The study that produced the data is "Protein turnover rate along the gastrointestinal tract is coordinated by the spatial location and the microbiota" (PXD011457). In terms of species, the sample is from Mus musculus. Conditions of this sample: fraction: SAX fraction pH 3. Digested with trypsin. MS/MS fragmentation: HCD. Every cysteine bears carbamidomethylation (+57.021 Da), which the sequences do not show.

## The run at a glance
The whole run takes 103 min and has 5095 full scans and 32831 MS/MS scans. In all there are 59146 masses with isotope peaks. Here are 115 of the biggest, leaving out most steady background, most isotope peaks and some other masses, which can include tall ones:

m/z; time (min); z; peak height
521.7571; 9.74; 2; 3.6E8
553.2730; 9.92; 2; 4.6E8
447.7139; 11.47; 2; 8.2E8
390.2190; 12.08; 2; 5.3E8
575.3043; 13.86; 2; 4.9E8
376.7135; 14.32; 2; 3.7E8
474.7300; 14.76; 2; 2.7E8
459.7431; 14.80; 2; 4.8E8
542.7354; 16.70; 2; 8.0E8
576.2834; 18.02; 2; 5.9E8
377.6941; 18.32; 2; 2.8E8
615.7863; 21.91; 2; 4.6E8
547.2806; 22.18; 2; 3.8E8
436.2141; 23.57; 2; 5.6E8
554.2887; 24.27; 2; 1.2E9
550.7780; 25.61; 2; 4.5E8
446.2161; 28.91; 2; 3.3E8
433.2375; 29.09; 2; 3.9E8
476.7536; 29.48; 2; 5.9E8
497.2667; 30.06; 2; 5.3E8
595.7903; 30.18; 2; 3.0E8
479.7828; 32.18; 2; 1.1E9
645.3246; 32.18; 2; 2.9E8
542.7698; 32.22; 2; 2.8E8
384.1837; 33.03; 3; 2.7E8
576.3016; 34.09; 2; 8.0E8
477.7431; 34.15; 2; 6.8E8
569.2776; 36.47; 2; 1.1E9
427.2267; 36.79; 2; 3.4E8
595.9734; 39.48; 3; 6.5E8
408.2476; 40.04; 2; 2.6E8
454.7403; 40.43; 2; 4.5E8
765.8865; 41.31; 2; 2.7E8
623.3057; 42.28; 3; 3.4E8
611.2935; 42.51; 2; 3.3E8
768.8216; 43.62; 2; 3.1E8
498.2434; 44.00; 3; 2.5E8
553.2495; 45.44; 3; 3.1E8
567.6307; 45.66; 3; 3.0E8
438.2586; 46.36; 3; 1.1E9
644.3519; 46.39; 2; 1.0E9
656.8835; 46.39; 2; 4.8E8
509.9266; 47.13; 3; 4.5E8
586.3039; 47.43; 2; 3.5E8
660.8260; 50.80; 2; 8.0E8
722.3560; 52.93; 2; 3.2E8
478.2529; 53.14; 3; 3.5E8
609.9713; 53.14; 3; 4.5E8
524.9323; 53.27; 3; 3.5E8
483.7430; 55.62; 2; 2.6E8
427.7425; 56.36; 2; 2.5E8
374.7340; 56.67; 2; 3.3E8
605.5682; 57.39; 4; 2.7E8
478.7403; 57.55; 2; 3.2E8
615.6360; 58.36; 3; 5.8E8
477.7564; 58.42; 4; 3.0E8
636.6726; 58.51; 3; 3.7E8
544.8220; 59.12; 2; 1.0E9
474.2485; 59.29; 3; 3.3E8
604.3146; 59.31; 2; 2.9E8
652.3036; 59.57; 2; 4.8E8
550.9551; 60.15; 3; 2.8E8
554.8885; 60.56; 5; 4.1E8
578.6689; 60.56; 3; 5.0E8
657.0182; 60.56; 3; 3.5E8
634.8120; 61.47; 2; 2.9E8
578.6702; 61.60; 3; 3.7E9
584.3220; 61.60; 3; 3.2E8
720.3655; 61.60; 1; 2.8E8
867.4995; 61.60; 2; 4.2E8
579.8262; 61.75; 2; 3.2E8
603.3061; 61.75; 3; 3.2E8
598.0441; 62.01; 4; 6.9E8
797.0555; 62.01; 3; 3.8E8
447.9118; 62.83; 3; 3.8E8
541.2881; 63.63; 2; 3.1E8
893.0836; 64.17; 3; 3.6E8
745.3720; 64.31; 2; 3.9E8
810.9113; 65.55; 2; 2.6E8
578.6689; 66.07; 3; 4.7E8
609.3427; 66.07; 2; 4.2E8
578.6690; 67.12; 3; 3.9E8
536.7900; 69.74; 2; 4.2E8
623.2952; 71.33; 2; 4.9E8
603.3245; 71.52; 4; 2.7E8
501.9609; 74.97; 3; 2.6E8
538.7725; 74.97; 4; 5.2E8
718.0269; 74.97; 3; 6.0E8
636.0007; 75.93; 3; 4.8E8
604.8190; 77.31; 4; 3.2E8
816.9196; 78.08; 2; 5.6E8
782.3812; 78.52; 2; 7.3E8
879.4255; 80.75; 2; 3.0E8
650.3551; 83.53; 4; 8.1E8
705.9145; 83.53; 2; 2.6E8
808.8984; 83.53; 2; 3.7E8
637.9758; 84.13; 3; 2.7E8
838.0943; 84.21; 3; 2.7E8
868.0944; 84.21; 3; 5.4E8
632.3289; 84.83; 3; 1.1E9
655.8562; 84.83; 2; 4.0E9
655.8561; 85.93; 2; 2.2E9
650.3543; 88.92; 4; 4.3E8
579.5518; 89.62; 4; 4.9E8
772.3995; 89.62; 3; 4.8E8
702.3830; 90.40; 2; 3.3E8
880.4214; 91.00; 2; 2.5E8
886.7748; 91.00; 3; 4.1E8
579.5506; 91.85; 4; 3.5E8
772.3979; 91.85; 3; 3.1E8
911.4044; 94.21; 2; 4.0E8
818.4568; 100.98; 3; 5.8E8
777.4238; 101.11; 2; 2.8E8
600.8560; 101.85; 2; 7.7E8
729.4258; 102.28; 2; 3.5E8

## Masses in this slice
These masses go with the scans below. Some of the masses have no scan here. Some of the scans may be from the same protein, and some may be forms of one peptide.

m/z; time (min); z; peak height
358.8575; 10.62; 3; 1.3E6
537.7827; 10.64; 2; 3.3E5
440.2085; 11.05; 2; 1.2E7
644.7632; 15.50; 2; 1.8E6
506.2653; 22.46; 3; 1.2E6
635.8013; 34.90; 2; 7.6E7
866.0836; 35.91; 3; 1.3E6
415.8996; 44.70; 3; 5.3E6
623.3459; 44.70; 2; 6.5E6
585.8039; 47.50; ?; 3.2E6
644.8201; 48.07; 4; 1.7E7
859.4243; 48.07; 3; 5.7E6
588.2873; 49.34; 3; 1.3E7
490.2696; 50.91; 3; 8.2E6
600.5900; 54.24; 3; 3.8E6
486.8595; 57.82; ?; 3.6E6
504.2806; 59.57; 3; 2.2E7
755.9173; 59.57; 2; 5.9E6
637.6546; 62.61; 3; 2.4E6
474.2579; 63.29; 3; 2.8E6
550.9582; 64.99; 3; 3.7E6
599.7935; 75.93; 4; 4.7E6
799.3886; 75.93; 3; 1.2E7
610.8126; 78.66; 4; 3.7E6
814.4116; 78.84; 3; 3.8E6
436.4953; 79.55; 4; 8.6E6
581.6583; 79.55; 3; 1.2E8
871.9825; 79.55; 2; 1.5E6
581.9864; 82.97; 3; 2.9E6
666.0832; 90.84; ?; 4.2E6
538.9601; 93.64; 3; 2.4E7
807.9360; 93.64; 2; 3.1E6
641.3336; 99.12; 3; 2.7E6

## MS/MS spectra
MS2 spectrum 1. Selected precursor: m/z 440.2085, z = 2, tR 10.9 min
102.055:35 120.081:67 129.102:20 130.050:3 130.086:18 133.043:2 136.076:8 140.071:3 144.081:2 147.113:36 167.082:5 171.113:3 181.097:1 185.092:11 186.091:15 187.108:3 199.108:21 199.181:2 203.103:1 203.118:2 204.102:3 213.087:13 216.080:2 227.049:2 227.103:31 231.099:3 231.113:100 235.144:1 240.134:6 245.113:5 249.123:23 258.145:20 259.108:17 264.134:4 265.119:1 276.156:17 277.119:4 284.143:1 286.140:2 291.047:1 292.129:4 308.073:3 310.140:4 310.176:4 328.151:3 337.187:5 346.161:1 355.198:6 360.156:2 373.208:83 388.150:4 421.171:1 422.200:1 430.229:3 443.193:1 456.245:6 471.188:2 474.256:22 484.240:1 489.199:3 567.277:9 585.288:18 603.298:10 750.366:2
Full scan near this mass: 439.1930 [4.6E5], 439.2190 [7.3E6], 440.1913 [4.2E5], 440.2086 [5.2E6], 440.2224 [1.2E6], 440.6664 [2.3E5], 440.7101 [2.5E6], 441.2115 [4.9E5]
Peak labels: a1 (102.055), immonium F (120.081), y1-H2O (129.102), y1-NH3 (130.086), y1 (147.113), int TP-CO (171.113), int TP-H2O (181.097), int TP (199.108), int ET-CO (203.103), int ET-H2O (213.087), int PE (227.103), int ET (231.099), a2 (249.123), y2-H2O (258.145), b2-H2O (259.108), y2 (276.156), b2 (277.119), int ETP-H2O (310.140), int ETP (328.151), y3-H2O (355.198), y3 (373.208), b3-H2O (388.150), y4-H2O (456.245), y4 (474.256), b4-H2O (489.199), y5-H2O (585.288), y5 (603.298), y6 (750.366)
Putative peptide: EFETPEK [99%]

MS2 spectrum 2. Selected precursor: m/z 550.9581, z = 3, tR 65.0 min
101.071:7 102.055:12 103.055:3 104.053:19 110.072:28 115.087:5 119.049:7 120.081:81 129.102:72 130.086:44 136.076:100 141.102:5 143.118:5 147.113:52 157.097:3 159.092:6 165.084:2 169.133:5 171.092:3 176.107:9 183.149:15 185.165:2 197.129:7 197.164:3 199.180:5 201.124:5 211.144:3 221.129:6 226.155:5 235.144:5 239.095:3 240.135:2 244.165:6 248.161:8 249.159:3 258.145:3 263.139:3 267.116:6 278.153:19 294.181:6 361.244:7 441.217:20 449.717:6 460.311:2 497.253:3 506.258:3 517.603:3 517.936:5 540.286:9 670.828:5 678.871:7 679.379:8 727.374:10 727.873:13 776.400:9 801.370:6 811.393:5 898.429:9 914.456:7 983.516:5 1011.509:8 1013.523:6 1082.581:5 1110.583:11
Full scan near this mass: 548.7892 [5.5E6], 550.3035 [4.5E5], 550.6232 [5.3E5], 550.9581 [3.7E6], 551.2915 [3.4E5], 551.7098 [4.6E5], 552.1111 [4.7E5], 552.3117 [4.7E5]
Peak labels: immonium E (102.055), immonium M (104.053), y1-H2O (129.102), y1-NH3 (130.086), immonium Y (136.076), y1 (147.113), a2 (169.133), int PL-CO (183.149), b2 (197.129), int SL (201.124), int PL (211.144), int VY-CO (235.144), int VY (263.139), y2 (278.153), y3 (441.217), y13^3 (517.603), y13^3 M+1 (517.936), y4 (540.286), y11^2 (670.828), y12^2 (727.374), y12^2 M+1 (727.873), a10 (1082.581), b10 (1110.583)
Putative peptide: VPLERDAESLVYMK picked at isotope +1 [85%]

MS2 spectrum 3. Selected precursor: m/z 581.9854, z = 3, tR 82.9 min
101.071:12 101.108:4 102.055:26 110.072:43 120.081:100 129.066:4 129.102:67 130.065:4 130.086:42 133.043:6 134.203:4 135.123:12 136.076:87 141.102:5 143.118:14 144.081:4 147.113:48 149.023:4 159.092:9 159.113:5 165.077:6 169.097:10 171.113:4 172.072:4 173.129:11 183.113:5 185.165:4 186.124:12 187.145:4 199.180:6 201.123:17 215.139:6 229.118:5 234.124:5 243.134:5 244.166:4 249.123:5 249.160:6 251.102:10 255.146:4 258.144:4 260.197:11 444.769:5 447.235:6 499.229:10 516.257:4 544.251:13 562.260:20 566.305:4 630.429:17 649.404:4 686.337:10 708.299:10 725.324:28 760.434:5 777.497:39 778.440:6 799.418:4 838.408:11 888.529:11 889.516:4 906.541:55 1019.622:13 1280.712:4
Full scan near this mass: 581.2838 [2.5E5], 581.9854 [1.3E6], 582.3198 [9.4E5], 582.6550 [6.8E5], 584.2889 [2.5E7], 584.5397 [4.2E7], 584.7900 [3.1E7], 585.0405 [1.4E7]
Peak labels: a1 (101.108), immonium E (102.055), immonium F (120.081), y1-H2O (129.102), y1-NH3 (130.086), immonium Y (136.076), y1 (147.113), b2-NH3 (169.097), int GN (172.072), b2 (186.124), y3^2 (187.145), int IE-CO (215.139), int IE (243.134), int FT (249.123), y2 (260.197), y7-H2O^2 (444.769), b4 (447.235), b5-H2O (544.251), b5 (562.260), y5 (630.429), b11^2 (686.337), b6-NH3 (708.299), b6 (725.324), y6 (777.497), b13^2 (799.418), b7 (838.408), y7-H2O (888.529), y7-NH3 (889.516), y7 (906.541), y8 (1019.622)
Putative peptide: KGNFN[Deamidated]YIEFTRILK [90%]; KGN[Deamidated]FNYIEFTRILK [5%]

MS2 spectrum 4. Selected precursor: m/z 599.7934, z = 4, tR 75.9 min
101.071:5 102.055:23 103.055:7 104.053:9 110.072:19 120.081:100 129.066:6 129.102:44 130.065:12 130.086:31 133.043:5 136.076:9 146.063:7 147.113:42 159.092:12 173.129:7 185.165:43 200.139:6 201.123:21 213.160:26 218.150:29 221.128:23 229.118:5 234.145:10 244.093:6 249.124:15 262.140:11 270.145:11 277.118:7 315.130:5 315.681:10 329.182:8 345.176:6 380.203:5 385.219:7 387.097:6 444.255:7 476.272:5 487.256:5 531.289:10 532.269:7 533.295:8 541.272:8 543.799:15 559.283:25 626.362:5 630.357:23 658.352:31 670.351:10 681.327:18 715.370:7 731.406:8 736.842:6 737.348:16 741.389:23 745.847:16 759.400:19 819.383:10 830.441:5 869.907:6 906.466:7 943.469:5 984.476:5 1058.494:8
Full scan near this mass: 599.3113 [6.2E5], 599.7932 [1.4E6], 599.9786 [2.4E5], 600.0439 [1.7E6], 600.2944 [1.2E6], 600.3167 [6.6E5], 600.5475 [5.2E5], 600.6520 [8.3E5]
Peak labels: immonium E (102.055), immonium F (120.081), y1-H2O (129.102), y1-NH3 (130.086), immonium C(cam) (133.043), y1 (147.113), y2-H2O (200.139), a2 (201.123), y2 (218.150), int TF-CO (221.128), b2 (229.118), int NE (244.093), int TF (249.124), int FE (277.118), int ANE (315.130), y3-H2O (329.182), b7^2 (380.203), b3 (385.219), int LRSS (444.255), y9^2 (487.256), a5 (531.289), y5 (532.269), b5-H2O (541.272), y10^2 (543.799), b5 (559.283), a6 (630.357), b6 (658.352), y12^2 (681.327), a7 (731.406), y13-H2O^2 (736.842), b7-H2O (741.389), y13^2 (745.847), b7 (759.400), y14^2 (819.383), y15^2 (869.907), b8 (906.466)
Putative peptide: DLRSSVTFECDLGREVANEAK [99%]
Probably co-isolated: VLISSLQDCLHGIESK (3+, m/z 600.32): b2 (213.160), y2 (234.145), y4 (476.272), y5 (533.295), y6 (670.351), y8 (943.469), y9 (1058.494)

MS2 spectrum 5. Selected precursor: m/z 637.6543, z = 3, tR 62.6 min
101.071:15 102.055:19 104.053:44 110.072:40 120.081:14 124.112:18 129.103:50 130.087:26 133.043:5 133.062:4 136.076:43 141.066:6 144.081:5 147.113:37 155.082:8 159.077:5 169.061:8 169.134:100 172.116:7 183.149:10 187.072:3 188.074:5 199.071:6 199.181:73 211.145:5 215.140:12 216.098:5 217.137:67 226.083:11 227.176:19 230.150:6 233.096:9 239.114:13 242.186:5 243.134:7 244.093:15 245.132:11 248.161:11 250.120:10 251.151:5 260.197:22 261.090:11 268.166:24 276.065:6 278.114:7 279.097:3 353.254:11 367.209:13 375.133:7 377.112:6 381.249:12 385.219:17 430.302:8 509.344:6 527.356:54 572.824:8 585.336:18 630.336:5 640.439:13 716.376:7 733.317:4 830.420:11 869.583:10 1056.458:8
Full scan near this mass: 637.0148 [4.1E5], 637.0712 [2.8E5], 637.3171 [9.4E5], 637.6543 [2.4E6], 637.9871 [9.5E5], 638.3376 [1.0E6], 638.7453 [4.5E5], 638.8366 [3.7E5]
Peak labels: immonium E (102.055), immonium M (104.053), y1-H2O (129.103), y1-NH3 (130.087), immonium C(cam) (133.043), immonium Y (136.076), y1 (147.113), a2 (217.137), y2-H2O (242.186), b2 (245.132), y2 (260.197), int LPG (268.166), int MEN (375.133), int CDT (377.112), int LPGL (381.249), y4 (430.302), y5 (527.356), y10^2 (572.824), y11^2 (630.336), y6 (640.439), y8 (869.583)
Putative peptide: IMENYDCDTKLPGLLK picked at isotope +1 [99%]

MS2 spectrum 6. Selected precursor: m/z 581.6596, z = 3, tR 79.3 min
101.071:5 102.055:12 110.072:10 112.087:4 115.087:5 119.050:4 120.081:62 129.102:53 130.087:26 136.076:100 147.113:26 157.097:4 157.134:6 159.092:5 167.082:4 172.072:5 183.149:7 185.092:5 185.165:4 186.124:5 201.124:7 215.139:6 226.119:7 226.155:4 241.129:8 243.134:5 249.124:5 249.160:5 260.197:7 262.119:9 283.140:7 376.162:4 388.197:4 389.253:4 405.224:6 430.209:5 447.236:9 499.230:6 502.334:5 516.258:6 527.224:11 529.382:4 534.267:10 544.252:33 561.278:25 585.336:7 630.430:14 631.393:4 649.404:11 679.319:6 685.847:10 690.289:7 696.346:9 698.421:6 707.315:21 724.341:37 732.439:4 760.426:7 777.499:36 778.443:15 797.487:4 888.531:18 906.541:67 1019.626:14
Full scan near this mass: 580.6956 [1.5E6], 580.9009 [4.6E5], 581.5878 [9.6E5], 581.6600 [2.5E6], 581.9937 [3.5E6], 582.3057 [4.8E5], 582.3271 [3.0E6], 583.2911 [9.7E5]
Against scan 3, the neutral mass is about 0.98 Da lighter. Recurring here: scan 3's b2, b4, y1, y2, y5, y6, y7 and y8. Shifted by that mass, divided by the ion's charge: scan 3's b5 to 561.278, b6 to 724.341, b11^2 to 685.847.
Peak labels: immonium E (102.055), immonium R-NH3 (112.087), immonium F (120.081), y1-H2O (129.102), y1-NH3 (130.087), immonium Y (136.076), y1 (147.113), int GN (172.072), b2 (186.124), int IE-CO (215.139), int IE (243.134), int FT (249.124), y2 (260.197), int NF (262.119), b3-NH3 (283.140), int NFN (376.162), y6^2 (389.253), int FTR (405.224), b4-NH3 (430.209), b4 (447.236), y4 (529.382), int EFTR (534.267), b5-NH3 (544.252), b5 (561.278), y5 (630.430), b11^2 (685.847), a6 (696.346), b6-NH3 (707.315), b6 (724.341), y6 (777.499), y7-H2O (888.531), y7 (906.541), y8 (1019.626)
Putative peptide: KGNFNYIEFTRILK [99%]

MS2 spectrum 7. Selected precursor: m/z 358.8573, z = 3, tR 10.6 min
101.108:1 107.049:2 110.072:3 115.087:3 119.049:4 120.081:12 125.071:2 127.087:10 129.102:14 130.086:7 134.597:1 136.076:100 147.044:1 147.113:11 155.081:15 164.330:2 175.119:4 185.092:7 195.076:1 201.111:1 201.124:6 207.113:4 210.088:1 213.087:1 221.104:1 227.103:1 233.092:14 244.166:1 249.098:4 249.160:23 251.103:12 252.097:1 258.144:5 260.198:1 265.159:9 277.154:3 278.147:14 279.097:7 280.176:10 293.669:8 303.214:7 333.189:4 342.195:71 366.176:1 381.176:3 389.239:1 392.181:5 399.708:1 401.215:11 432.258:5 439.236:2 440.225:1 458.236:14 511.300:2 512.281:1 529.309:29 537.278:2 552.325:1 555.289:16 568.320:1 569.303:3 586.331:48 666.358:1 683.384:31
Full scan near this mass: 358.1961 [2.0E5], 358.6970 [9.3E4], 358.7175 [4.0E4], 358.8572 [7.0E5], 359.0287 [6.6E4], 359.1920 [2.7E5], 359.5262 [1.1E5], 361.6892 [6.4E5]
Peak labels: immonium K (101.108), int PG-CO (127.087), y1-H2O (129.102), y1-NH3 (130.086), immonium Y (136.076), y1 (147.113), int PG (155.081), int DP-CO (185.092), int DP (213.087), int PE (227.103), a2 (249.160), int YD-CO (251.103), y4^2 (265.159), b2 (277.154), int YD (279.097), y5^2 (293.669), y2 (303.214), y6-H2O^2 (333.189), y6^2 (342.195), int PGPE (381.176), b3 (392.181), y7^2 (399.708), y3 (432.258), int GPER (440.225), y4-H2O (511.300), y4-NH3 (512.281), y4 (529.309), int PGPER (537.278), y5-H2O (568.320), y5-NH3 (569.303), y5 (586.331), y6-NH3 (666.358), y6 (683.384)
Putative peptide: LYDPGPERK [99%]

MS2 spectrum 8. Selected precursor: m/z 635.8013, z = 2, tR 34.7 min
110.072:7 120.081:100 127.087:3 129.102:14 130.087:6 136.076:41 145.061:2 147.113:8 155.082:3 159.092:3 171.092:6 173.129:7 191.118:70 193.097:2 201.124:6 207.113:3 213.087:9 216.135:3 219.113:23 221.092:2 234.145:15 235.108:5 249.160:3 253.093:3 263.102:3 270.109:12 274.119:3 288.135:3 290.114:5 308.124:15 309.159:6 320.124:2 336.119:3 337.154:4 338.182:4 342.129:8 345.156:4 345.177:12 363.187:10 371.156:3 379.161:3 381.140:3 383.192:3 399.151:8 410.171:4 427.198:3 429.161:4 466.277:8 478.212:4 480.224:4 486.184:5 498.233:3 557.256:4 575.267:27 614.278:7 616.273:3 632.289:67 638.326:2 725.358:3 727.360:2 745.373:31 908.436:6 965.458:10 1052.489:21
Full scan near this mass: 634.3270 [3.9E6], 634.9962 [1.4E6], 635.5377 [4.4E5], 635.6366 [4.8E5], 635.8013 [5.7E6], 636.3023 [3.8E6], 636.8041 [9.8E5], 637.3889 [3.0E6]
Peak labels: immonium F (120.081), int GP-CO (127.087), y1-H2O (129.102), y1-NH3 (130.087), immonium Y (136.076), int SG (145.061), y1 (147.113), int GP (155.082), a2 (191.118), int GY-CO (193.097), int FS-CO (207.113), int PD (213.087), y2-H2O (216.135), b2 (219.113), int GY (221.092), y2 (234.145), int FS (235.108), int GPD (270.109), b3-H2O (288.135), int SGY-H2O (290.114), int SGY (308.124), int PDE (342.129), b4-H2O (345.156), y3-H2O (345.177), y3 (363.187), int LGPD (383.192), int GPDE (399.151), int PDES (429.161), y4 (478.212), y5-H2O (557.256), y5 (575.267), y6-H2O (614.278), y6 (632.289), y7-H2O (727.360), y7 (745.373), y8 (908.436), y9 (965.458), y10 (1052.489)
Putative peptide: AFSGYLGPDESK [99%]

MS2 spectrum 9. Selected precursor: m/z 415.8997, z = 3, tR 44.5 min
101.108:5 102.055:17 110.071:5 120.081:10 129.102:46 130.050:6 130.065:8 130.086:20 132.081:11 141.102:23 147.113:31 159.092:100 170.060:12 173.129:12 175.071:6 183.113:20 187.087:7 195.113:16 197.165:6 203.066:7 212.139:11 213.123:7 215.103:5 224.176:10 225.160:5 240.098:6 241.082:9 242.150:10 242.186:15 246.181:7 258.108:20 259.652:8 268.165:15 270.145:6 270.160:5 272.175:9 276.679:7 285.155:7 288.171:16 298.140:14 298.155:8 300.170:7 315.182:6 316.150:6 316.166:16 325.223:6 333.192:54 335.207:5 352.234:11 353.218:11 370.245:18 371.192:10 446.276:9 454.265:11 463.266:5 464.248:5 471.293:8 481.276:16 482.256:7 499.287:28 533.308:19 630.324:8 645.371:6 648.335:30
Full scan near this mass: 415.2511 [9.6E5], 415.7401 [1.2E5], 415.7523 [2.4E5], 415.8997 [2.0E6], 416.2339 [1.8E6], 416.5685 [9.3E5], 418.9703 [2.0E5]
Peak labels: a1 (101.108), immonium E (102.055), y1-H2O (129.102), y1-NH3 (130.086), y1 (147.113), immonium W (159.092), int DS-CO (175.071), int DS (203.066), int VD (215.103), b2-H2O (224.176), b2-NH3 (225.160), int QE-H2O (240.098), int LQ (242.150), b2 (242.186), int QE (258.108), int LW-CO (272.175), int DSL-H2O (298.140), int LW (300.170), y2-H2O (315.182), int DSL (316.150), y2-NH3 (316.166), y2 (333.192), b3-H2O (352.234), b3-NH3 (353.218), b3 (370.245), int LQE (371.192), y3 (446.276), a4 (471.293), b4-H2O (481.276), b4-NH3 (482.256), b4 (499.287), y4 (533.308), y5-H2O (630.324), y5 (648.335)
Putative peptide: KLQEVDSLWK [99%]

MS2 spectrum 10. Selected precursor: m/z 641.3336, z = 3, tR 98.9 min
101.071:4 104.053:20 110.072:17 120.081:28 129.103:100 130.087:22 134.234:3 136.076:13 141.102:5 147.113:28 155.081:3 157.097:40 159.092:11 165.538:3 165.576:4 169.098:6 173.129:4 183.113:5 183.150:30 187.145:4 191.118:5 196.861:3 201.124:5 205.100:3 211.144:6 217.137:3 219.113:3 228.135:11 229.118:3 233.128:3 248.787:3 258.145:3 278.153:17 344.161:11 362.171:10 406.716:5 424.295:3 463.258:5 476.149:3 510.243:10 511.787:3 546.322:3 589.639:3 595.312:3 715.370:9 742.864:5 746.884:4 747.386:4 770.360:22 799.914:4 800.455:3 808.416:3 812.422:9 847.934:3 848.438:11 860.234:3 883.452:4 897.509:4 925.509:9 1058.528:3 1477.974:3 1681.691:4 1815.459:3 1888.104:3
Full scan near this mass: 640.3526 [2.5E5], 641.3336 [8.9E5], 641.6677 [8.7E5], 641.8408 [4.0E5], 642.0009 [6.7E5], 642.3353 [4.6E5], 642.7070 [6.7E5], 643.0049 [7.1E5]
Peak labels: immonium Q (101.071), immonium M (104.053), a2 (129.103), y1-NH3 (130.087), immonium Y (136.076), int AP-CO (141.102), y1 (147.113), b2 (157.097), immonium W (159.092), int AP (169.098), int PL-CO (183.150), y3^2 (205.100), int PL (211.144), b3 (228.135), y2 (278.153), int PYT-H2O (344.161), int PYT (362.171), y4 (510.243), y11^2 (742.864), y6 (770.360), int PLWMRQ (812.422), y13^2 (847.934), y7 (883.452)
Putative peptide: GVAPLWMRQIPYTMMK [99%]

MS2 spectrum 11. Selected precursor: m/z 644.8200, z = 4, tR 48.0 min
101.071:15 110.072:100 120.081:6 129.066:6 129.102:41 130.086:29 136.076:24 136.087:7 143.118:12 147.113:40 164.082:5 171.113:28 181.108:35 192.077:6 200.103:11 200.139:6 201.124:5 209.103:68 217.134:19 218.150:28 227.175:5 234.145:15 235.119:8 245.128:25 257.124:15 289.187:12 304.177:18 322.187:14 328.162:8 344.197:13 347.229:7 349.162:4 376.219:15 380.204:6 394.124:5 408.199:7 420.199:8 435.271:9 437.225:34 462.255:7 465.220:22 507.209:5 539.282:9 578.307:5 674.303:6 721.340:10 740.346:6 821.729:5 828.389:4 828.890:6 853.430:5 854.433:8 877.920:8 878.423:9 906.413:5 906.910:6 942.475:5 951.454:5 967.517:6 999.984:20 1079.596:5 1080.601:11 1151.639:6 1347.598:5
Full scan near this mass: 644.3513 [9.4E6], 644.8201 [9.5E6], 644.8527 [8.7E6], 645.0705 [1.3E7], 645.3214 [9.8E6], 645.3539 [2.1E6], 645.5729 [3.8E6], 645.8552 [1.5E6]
Peak labels: immonium Q (101.071), immonium H (110.072), immonium F (120.081), int GA (129.066), y1-H2O (129.102), y1-NH3 (130.086), immonium Y (136.076), a2 (143.118), y1 (147.113), b2 (171.113), int AQ (200.103), y2-H2O (200.139), y2-NH3 (201.124), int PF-CO (217.134), y2 (218.150), int HP (235.119), int PF (245.128), int GAQ (257.124), y3 (289.187), int GAQA (328.162), int PFV (344.197), y4 (376.219), int AQAH (408.199), y5 (539.282), b6 (578.307), y12^2 (721.340), y22^3 (821.729), y14^2 (828.389), y14^2 M+1 (828.890), y15^2 (877.920), y15^2 M+1 (878.423), y16^2 (951.454), y17^2 (999.984)
Putative peptide: LGAQAHPFVVDCSQREEIYSAAK [99%]
Probably co-isolated: HALIIYDDLSK (2+, m/z 644.35): b2 (209.103), y2 (234.145), b3 (322.187), y3 (347.229), b4 (435.271), y4 (462.255), y6 (740.346), y7 (853.430), y9 (1079.596)

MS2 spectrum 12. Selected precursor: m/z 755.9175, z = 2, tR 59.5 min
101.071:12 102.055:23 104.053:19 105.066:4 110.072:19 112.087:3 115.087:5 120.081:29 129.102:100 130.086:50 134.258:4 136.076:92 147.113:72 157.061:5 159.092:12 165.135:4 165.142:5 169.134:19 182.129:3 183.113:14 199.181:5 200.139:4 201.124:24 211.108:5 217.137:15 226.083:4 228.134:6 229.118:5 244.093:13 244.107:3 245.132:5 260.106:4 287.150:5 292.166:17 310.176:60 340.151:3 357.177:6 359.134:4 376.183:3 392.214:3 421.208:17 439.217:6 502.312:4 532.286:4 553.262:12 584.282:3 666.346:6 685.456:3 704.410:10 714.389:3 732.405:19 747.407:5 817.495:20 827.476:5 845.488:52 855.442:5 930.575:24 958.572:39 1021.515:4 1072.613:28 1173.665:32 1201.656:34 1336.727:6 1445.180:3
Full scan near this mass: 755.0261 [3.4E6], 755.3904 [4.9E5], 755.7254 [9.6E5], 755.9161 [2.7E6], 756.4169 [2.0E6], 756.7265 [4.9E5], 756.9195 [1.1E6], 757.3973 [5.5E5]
Peak labels: a1 (102.055), immonium R-NH3 (112.087), immonium F (120.081), y1-H2O (129.102), y1-NH3 (130.086), immonium Y (136.076), y1 (147.113), int LN-CO (200.139), a2 (201.124), b2-H2O (211.108), int NE-H2O (226.083), int LN (228.134), b2 (229.118), int NE (244.093), y2-H2O (292.166), y2 (310.176), int LNE (357.177), b3 (376.183), y3-H2O (421.208), y3 (439.217), b4 (532.286), y4 (553.262), y5 (666.346), a6 (704.410), b6-H2O (714.389), b6 (732.405), precursor-NH3^2 (747.407), a7 (817.495), b7-H2O (827.476), b7 (845.488), a8 (930.575), b8 (958.572), b9 (1072.613), a10 (1173.665), b10 (1201.656)
Putative peptide: EVFRSIILNEYK [99%]

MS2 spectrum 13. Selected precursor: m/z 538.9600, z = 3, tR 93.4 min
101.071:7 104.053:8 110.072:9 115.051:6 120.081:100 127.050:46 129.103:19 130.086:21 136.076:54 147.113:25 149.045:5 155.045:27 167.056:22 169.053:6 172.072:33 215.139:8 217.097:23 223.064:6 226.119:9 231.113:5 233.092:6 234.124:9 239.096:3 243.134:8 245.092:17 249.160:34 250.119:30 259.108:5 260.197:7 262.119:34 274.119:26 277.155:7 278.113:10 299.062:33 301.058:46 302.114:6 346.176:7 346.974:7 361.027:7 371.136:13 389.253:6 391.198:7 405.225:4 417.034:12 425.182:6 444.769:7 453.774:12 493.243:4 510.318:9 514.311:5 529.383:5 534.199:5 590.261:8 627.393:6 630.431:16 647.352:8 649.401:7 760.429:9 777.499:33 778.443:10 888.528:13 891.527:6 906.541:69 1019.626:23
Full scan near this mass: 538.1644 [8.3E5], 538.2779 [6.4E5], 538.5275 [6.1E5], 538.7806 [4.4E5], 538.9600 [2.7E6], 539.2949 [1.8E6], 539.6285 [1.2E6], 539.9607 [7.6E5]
Compared with scan 6, this peptide measures about 128.10 Da lighter. Recurring here: scan 6's y1, y2, y4, y5, y6, y6^2, y7 and y8.
Peak labels: immonium F (120.081), y1-H2O (129.103), y1-NH3 (130.086), immonium Y (136.076), y1 (147.113), b2-NH3 (155.045), b2 (172.072), int IE-CO (215.139), int NF-CO (234.124), int IE (243.134), int YI-CO (249.160), int NY-CO (250.119), y2 (260.197), int NF (262.119), int YI (277.155), int NY (278.113), b3-NH3 (302.114), y6^2 (389.253), int NYI (391.198), int FTR (405.225), int FNY (425.182), y7-H2O^2 (444.769), y7^2 (453.774), y8^2 (510.318), y4 (529.383), y5 (630.431), y6 (777.499), y7-H2O (888.528), y7 (906.541), y8 (1019.626)
Putative peptide: GNFNYIEFTRILK [99%]

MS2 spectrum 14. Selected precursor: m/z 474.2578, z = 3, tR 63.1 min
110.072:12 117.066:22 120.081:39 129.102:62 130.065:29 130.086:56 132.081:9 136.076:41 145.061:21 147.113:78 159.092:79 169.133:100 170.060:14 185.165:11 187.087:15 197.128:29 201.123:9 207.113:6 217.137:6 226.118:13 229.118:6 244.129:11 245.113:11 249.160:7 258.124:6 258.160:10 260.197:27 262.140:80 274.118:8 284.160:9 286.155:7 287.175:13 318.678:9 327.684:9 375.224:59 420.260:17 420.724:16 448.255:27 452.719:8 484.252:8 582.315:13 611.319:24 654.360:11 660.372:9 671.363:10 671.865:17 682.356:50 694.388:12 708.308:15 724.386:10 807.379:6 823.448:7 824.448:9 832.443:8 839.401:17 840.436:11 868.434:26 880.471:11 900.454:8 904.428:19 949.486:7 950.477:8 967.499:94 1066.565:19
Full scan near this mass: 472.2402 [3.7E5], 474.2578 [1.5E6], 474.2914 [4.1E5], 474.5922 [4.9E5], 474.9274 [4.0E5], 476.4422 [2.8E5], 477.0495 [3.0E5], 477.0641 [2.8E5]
Peak labels: a2 (117.066), y1-H2O (129.102), y1-NH3 (130.086), immonium Y (136.076), b2 (145.061), y1 (147.113), immonium W (159.092), y2 (260.197), int PVS (284.160), y3 (375.224), y7^2 (484.252), y9^2 (582.315), y5 (694.388), y6 (880.471), y7-H2O (949.486), y7-NH3 (950.477), y7 (967.499), y8 (1066.565)
Putative peptide: SGIPVSWYRDLK [99%]

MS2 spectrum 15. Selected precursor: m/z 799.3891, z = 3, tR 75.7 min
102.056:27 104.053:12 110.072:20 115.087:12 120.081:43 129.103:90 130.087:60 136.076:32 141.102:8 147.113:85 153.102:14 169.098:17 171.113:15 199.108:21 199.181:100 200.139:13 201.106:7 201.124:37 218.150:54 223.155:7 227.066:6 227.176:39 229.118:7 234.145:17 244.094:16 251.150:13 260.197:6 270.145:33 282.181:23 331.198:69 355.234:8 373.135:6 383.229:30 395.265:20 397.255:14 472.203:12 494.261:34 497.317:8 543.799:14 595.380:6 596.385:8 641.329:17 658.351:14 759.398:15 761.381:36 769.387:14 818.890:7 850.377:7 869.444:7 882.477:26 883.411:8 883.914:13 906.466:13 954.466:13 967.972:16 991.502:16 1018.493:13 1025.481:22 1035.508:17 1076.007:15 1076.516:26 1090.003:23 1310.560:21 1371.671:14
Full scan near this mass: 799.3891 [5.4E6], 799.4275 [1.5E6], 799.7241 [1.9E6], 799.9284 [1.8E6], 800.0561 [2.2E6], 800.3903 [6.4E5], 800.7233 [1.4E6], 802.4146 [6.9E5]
Same neutral mass as scan 4, at another charge and at about the same time. Shared peaks include scan 4's b2, b6, b7, b8, y1, y2 and y10^2.
Peak labels: immonium E (102.056), immonium F (120.081), y1-H2O (129.103), y1-NH3 (130.087), y1 (147.113), y2-H2O (200.139), a2 (201.124), y2 (218.150), b2 (229.118), y10^2 (543.799), b6-NH3 (641.329), b6 (658.351), b7 (759.398), b14^2 (818.890), b15^2 (883.411), b15^2 M+1 (883.914), b8 (906.466), b9-NH3 (1018.493), b18^2 (1025.481), b9 (1035.508), y19-NH3^2 (1076.007), y19-NH3^2 M+1 (1076.516), b19^2 (1090.003), b11 (1310.560)
Putative peptide: DLRSSVTFECDLGREVANEAK [99%]

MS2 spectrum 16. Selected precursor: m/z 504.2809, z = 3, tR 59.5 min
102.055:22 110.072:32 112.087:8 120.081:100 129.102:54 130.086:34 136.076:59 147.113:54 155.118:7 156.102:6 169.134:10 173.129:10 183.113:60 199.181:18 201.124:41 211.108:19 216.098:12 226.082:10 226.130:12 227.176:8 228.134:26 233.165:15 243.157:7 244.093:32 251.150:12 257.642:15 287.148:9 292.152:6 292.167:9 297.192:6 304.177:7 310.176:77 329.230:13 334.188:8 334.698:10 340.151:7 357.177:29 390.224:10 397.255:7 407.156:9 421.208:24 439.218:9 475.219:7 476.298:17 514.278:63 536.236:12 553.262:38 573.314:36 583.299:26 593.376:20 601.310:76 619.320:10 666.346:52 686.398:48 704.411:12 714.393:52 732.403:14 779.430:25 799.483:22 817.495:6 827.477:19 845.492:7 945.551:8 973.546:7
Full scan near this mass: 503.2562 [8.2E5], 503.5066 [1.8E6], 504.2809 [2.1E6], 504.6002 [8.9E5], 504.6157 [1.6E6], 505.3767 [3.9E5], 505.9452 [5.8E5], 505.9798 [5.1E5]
Same neutral mass as scan 12, at another charge and at about the same time. Recurring here: scan 12's b6, b7, y1, y2, y3, y4 and y5.
Peak labels: a1 (102.055), immonium R-NH3 (112.087), immonium F (120.081), y1-H2O (129.102), y1-NH3 (130.086), immonium Y (136.076), y1 (147.113), int II-CO (199.181), a2 (201.124), b2-H2O (211.108), int NE-CO (216.098), int NE-H2O (226.082), int II (227.176), int LN (228.134), int NE (244.093), b4-H2O^2 (257.642), y2-H2O (292.167), int FR (304.177), y2 (310.176), int LNE (357.177), int NEY (407.156), y3-H2O (421.208), y3 (439.218), b4-H2O (514.278), y4-NH3 (536.236), y4 (553.262), b5-H2O (601.310), b5 (619.320), y5 (666.346), a6 (704.411), b6-H2O (714.393), b6 (732.403), y6 (779.430), a7 (817.495), b7-H2O (827.477), b7 (845.492)
Putative peptide: EVFRSIILNEYK [99%]

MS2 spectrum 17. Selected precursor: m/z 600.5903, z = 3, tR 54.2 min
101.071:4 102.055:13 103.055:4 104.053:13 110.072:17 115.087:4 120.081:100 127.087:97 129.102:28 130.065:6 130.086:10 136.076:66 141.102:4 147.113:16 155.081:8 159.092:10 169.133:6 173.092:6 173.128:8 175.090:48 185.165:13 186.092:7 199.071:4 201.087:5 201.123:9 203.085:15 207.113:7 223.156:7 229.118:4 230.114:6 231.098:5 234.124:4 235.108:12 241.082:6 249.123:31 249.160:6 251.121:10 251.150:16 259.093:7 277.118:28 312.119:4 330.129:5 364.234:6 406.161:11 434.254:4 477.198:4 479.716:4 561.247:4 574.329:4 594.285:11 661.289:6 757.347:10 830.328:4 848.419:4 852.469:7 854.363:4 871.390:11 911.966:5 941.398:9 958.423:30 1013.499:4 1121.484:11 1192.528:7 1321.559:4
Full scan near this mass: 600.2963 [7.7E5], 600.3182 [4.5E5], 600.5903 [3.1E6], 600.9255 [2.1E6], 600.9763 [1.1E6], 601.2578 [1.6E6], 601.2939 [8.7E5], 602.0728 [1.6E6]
Peak labels: immonium E (102.055), immonium M (104.053), immonium F (120.081), y1-H2O (129.102), y1-NH3 (130.086), immonium Y (136.076), y1 (147.113), int EA-CO (173.092), a2 (175.090), int EA (201.087), b2 (203.085), int AY-CO (207.113), int EE-CO (231.098), int AY (235.108), int EE-H2O (241.082), int FE-CO (249.123), int EE (259.093), int FE (277.118), int EEA-H2O (312.119), int EEA (330.129), int FEE (406.161), y3 (434.254), int FEEA (477.198), y7^2 (479.716), y8^2 (561.247), y4 (594.285), y10^2 (661.289), y5 (757.347), y6-NH3 (854.363), y6 (871.390), y7-NH3 (941.398), y7 (958.423), y8 (1121.484), y9 (1192.528), y10 (1321.559)
Putative peptide: AMFEEAYSNYCRMK [99%]

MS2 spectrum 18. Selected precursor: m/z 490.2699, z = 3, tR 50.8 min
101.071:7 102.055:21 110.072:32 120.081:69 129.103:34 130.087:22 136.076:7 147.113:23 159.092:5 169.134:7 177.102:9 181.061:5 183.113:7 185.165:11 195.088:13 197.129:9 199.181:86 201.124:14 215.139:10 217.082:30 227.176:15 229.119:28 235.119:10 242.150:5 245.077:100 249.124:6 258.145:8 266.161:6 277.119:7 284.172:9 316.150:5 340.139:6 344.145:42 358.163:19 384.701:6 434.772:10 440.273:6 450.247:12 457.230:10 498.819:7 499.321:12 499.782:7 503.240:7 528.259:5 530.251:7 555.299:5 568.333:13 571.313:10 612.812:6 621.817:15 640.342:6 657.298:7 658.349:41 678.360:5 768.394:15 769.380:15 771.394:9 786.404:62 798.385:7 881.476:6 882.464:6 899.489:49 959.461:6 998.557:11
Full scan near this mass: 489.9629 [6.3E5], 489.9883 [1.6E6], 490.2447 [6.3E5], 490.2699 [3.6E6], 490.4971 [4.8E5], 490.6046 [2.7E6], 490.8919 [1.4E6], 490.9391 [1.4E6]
Peak labels: immonium Q (101.071), immonium E (102.055), immonium H (110.072), y1-H2O (129.103), y1-NH3 (130.087), y1 (147.113), a2 (199.181), int LD-CO (201.124), int DE-CO (217.082), b2 (227.176), int LD (229.119), int IQ (242.150), int DE (245.077), y2-H2O (266.161), y2 (284.172), int DEV (344.145), int LDE (358.163), y6-H2O^2 (384.701), y3 (440.273), y7^2 (450.247), int LDEV (457.230), y8^2 (499.782), int QSMR (503.240), y9-H2O^2 (555.299), y4 (571.313), y10-H2O^2 (612.812), y10^2 (621.817), y5 (658.349), y11^2 (678.360), y6-H2O (768.394), y6-NH3 (769.380), y6 (786.404), y7-NH3 (882.464), y7 (899.489), y8 (998.557)
Putative peptide: LLDEVIQSMRHK [99%]

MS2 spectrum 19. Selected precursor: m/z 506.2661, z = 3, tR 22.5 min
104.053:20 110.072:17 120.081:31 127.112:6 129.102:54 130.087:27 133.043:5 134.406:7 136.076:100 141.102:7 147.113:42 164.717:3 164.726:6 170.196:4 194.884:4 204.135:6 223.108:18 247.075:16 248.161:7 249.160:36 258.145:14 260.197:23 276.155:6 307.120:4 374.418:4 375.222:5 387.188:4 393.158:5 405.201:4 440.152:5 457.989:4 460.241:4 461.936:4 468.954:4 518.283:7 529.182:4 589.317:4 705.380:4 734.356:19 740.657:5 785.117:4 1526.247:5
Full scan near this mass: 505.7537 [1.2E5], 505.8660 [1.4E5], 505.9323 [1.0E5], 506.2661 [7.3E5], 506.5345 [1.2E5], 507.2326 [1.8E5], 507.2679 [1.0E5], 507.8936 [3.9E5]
Peak labels: none made
Putative peptide: not identified

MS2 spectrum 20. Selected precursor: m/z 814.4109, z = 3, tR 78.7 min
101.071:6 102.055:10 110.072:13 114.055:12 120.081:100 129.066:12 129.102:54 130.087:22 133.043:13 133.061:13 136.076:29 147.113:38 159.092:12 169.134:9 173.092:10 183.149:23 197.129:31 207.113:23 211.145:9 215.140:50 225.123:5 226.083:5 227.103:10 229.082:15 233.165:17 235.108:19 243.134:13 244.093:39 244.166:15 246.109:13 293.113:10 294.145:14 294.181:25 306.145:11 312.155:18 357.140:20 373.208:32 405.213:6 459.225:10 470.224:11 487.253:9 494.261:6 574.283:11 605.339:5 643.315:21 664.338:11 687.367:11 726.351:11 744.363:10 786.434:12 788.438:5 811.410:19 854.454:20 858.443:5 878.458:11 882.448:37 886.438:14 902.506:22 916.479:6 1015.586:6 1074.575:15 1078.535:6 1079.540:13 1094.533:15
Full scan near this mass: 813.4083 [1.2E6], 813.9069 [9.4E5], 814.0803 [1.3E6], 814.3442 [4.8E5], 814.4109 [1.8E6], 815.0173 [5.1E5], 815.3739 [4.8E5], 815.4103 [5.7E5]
Peak labels: immonium F (120.081), y1-H2O (129.102), y1-NH3 (130.087), immonium C(cam) (133.043), immonium Y (136.076), y1 (147.113), immonium W (159.092), int SAF (306.145), int N[Deamidated]PV (312.155), int VSAF (405.213), y5 (605.339), b6 (664.338), b7 (811.410), a8 (854.454), y7 (878.458), b8 (882.448), y9 (1074.575)
Putative peptide: YRSVSAFAPICN[Deamidated]PVLCSWGKK [45%]; YRSVSAFAPICNPVLCSWGKK picked at isotope +1 [40%]

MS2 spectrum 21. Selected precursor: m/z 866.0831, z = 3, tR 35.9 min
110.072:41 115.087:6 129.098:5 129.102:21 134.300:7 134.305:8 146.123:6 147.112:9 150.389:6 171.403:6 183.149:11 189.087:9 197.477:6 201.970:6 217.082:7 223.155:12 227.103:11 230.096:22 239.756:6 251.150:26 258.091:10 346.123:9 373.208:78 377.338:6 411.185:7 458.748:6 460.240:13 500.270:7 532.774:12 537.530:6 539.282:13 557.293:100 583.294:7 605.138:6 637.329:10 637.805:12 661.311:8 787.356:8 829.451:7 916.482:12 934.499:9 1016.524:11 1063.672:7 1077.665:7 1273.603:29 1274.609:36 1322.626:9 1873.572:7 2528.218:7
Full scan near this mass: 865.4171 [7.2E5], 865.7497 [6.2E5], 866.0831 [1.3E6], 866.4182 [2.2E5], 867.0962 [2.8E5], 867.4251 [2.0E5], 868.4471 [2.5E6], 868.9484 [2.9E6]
Peak labels: immonium H (110.072), y1-H2O (129.102), y1 (147.112), int TS (189.087), int SE (217.082), a2 (223.155), int EP (227.103), int PC-CO (230.096), b2 (251.150), int PC (258.091), int SEE (346.123), y3 (373.208), int PSPE (411.185), b8-H2O^2 (458.748), y4 (460.240), int IKEE (500.270), y5-H2O (539.282), y5 (557.293), b5 (637.329), b11^2 (661.311), b7-H2O (829.451), b8-H2O (916.482), b8 (934.499), y10 (1016.524), y12 (1273.603), y12 M+1 (1274.609)
Putative peptide: HIKEEPLSEEEPCTSTAVPSPEK picked at isotope +2 [90%]

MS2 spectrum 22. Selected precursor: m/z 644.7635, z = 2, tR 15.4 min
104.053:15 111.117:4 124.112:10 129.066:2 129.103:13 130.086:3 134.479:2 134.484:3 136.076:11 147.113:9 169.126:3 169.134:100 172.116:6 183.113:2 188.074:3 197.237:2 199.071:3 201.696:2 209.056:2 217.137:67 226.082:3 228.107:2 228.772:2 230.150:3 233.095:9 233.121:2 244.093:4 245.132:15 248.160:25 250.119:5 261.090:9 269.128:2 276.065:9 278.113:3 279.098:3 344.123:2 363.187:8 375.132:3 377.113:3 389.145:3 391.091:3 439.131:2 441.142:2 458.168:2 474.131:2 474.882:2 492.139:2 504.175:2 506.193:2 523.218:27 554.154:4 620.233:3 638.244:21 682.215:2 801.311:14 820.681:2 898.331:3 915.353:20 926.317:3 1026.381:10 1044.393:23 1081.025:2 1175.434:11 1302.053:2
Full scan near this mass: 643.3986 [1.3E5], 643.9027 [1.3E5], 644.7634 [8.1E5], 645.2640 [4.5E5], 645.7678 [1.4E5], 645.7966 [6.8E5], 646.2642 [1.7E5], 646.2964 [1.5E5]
Peak labels: immonium M (104.053), y1-H2O (129.103), y1-NH3 (130.086), immonium Y (136.076), y1 (147.113), a2 (217.137), int EN-H2O (226.082), y2-H2O (230.150), int ME-CO (233.095), int EN (244.093), b2 (245.132), y2 (248.160), int NY-CO (250.119), int ME (261.090), int DC (276.065), int NY (278.113), int YD (279.098), y3 (363.187), int MEN (375.132), int CDT (377.113), int DCD (391.091), int YDC (439.131), int DCDT (492.139), y4-NH3 (506.193), y4 (523.218), int YDCD (554.154), y5-H2O (620.233), y5 (638.244), y6 (801.311), y7-NH3 (898.331), y7 (915.353), y8-H2O (1026.381), y8 (1044.393), y9 (1175.434)
Putative peptide: IMENYDCDTK [99%]

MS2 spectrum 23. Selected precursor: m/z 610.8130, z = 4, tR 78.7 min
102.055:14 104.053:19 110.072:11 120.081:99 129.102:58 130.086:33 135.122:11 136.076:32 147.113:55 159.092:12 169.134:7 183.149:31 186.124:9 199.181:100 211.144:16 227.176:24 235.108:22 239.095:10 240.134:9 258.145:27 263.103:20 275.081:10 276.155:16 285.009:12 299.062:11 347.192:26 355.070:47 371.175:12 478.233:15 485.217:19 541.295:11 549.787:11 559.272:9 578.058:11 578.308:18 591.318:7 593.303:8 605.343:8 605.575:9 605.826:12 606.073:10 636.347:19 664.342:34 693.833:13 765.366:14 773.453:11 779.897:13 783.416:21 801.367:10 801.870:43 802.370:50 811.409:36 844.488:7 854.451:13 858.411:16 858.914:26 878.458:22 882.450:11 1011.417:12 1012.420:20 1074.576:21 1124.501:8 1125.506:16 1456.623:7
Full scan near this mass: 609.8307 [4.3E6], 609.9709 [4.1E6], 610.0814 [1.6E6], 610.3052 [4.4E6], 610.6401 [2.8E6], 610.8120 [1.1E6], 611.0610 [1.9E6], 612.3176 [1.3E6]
Peak labels: immonium F (120.081), y1-H2O (129.102), y1-NH3 (130.086), immonium Y (136.076), y1 (147.113), immonium W (159.092), int VSA-H2O (240.134), int VSA (258.145), int PIC (371.175), int PICN (485.217), b5 (593.303), y5 (605.343), a6 (636.347), b6 (664.342), y6 (765.366), y13^2 (779.897), a7 (783.416), b7 (811.409), a8 (854.451), y7 (878.458), b8 (882.450), y9 (1074.576)
Putative peptide: YRSVSAFAPICNPVLCSWGKK [90%]

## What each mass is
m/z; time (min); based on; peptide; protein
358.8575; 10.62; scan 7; LYDPGPERK; B4galnt2
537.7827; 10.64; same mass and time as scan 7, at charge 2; LYDPGPERK; B4galnt2
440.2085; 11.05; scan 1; EFETPEK; Nop58
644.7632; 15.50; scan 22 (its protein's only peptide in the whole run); IMENYDCDTK; Abcf3 (rests on one peptide)
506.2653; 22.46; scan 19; unknown; -
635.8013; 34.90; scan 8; AFSGYLGPDESK; Esd
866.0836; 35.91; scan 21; HIKEEPLSEEEPCTSTAVPSPEK picked at isotope +2; Nop58
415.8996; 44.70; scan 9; KLQEVDSLWK; Nop58
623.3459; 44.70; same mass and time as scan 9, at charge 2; KLQEVDSLWK; Nop58
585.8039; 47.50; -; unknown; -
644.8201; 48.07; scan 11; LGAQAHPFVVDCSQREEIYSAAK; Hsd17b11
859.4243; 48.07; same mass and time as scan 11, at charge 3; LGAQAHPFVVDCSQREEIYSAAK; Hsd17b11
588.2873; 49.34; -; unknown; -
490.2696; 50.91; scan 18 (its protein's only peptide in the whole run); LLDEVIQSMRHK; Exosc8 (rests on one peptide)
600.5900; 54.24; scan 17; AMFEEAYSNYCRMK; Coq8a
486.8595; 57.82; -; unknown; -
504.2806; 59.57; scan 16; EVFRSIILNEYK; Pnpt1
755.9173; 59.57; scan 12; EVFRSIILNEYK; Pnpt1
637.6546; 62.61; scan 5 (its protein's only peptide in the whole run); IMENYDCDTKLPGLLK picked at isotope +1; Abcf3 (rests on one peptide)
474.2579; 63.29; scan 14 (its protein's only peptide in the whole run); SGIPVSWYRDLK; Ndufaf7 (rests on one peptide)
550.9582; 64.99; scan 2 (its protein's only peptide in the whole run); VPLERDAESLVYMK picked at isotope +1; Ndufaf7 (rests on one peptide)
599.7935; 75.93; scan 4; DLRSSVTFECDLGREVANEAK; Pigr
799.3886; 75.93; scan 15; DLRSSVTFECDLGREVANEAK; Pigr
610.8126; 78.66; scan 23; YRSVSAFAPICNPVLCSWGKK; Esd
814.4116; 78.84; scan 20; YRSVSAFAPICN[Deamidated]PVLCSWGKK (uncertain); Esd
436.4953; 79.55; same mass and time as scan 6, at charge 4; KGNFNYIEFTRILK; Myl12b
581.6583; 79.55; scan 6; KGNFNYIEFTRILK; Myl12b
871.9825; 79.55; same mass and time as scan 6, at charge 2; KGNFNYIEFTRILK; Myl12b
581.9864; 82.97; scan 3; KGNFN[Deamidated]YIEFTRILK (site uncertain); Myl12b
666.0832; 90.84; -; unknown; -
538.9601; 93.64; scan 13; GNFNYIEFTRILK; Myl12b
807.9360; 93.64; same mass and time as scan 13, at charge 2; GNFNYIEFTRILK; Myl12b
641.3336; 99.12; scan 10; GVAPLWMRQIPYTMMK; Slc25a3

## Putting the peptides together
- Scans 1, 9 and 21: 3 peptides of Nucleolar protein 58 (Nop58, Q6DFW4). These scans cover residues 21-37 and 502-524 of its 536 residues.
- Scans 2 and 14: 2 peptides of Protein arginine methyltransferase NDUFAF7, mitochondrial (Ndufaf7, Q9CWG8). These scans cover residues 169-182 and 187-198 of its 436 residues.
- Scans 3, 6 and 13: 2 peptides of Myosin regulatory light chain 12B (Myl12b, Q3THE2). These scans cover residues 151-164 of its 172 residues.
- Scans 5 and 22: 2 peptides of ATP-binding cassette sub-family F member 3 (Abcf3, Q8K268). These scans cover residues 96-111 of its 709 residues.
- Scans 8, 20 and 23: 2 peptides of S-formylglutathione hydrolase (Esd, Q9R0P3). These scans cover residues 166-198 of its 282 residues.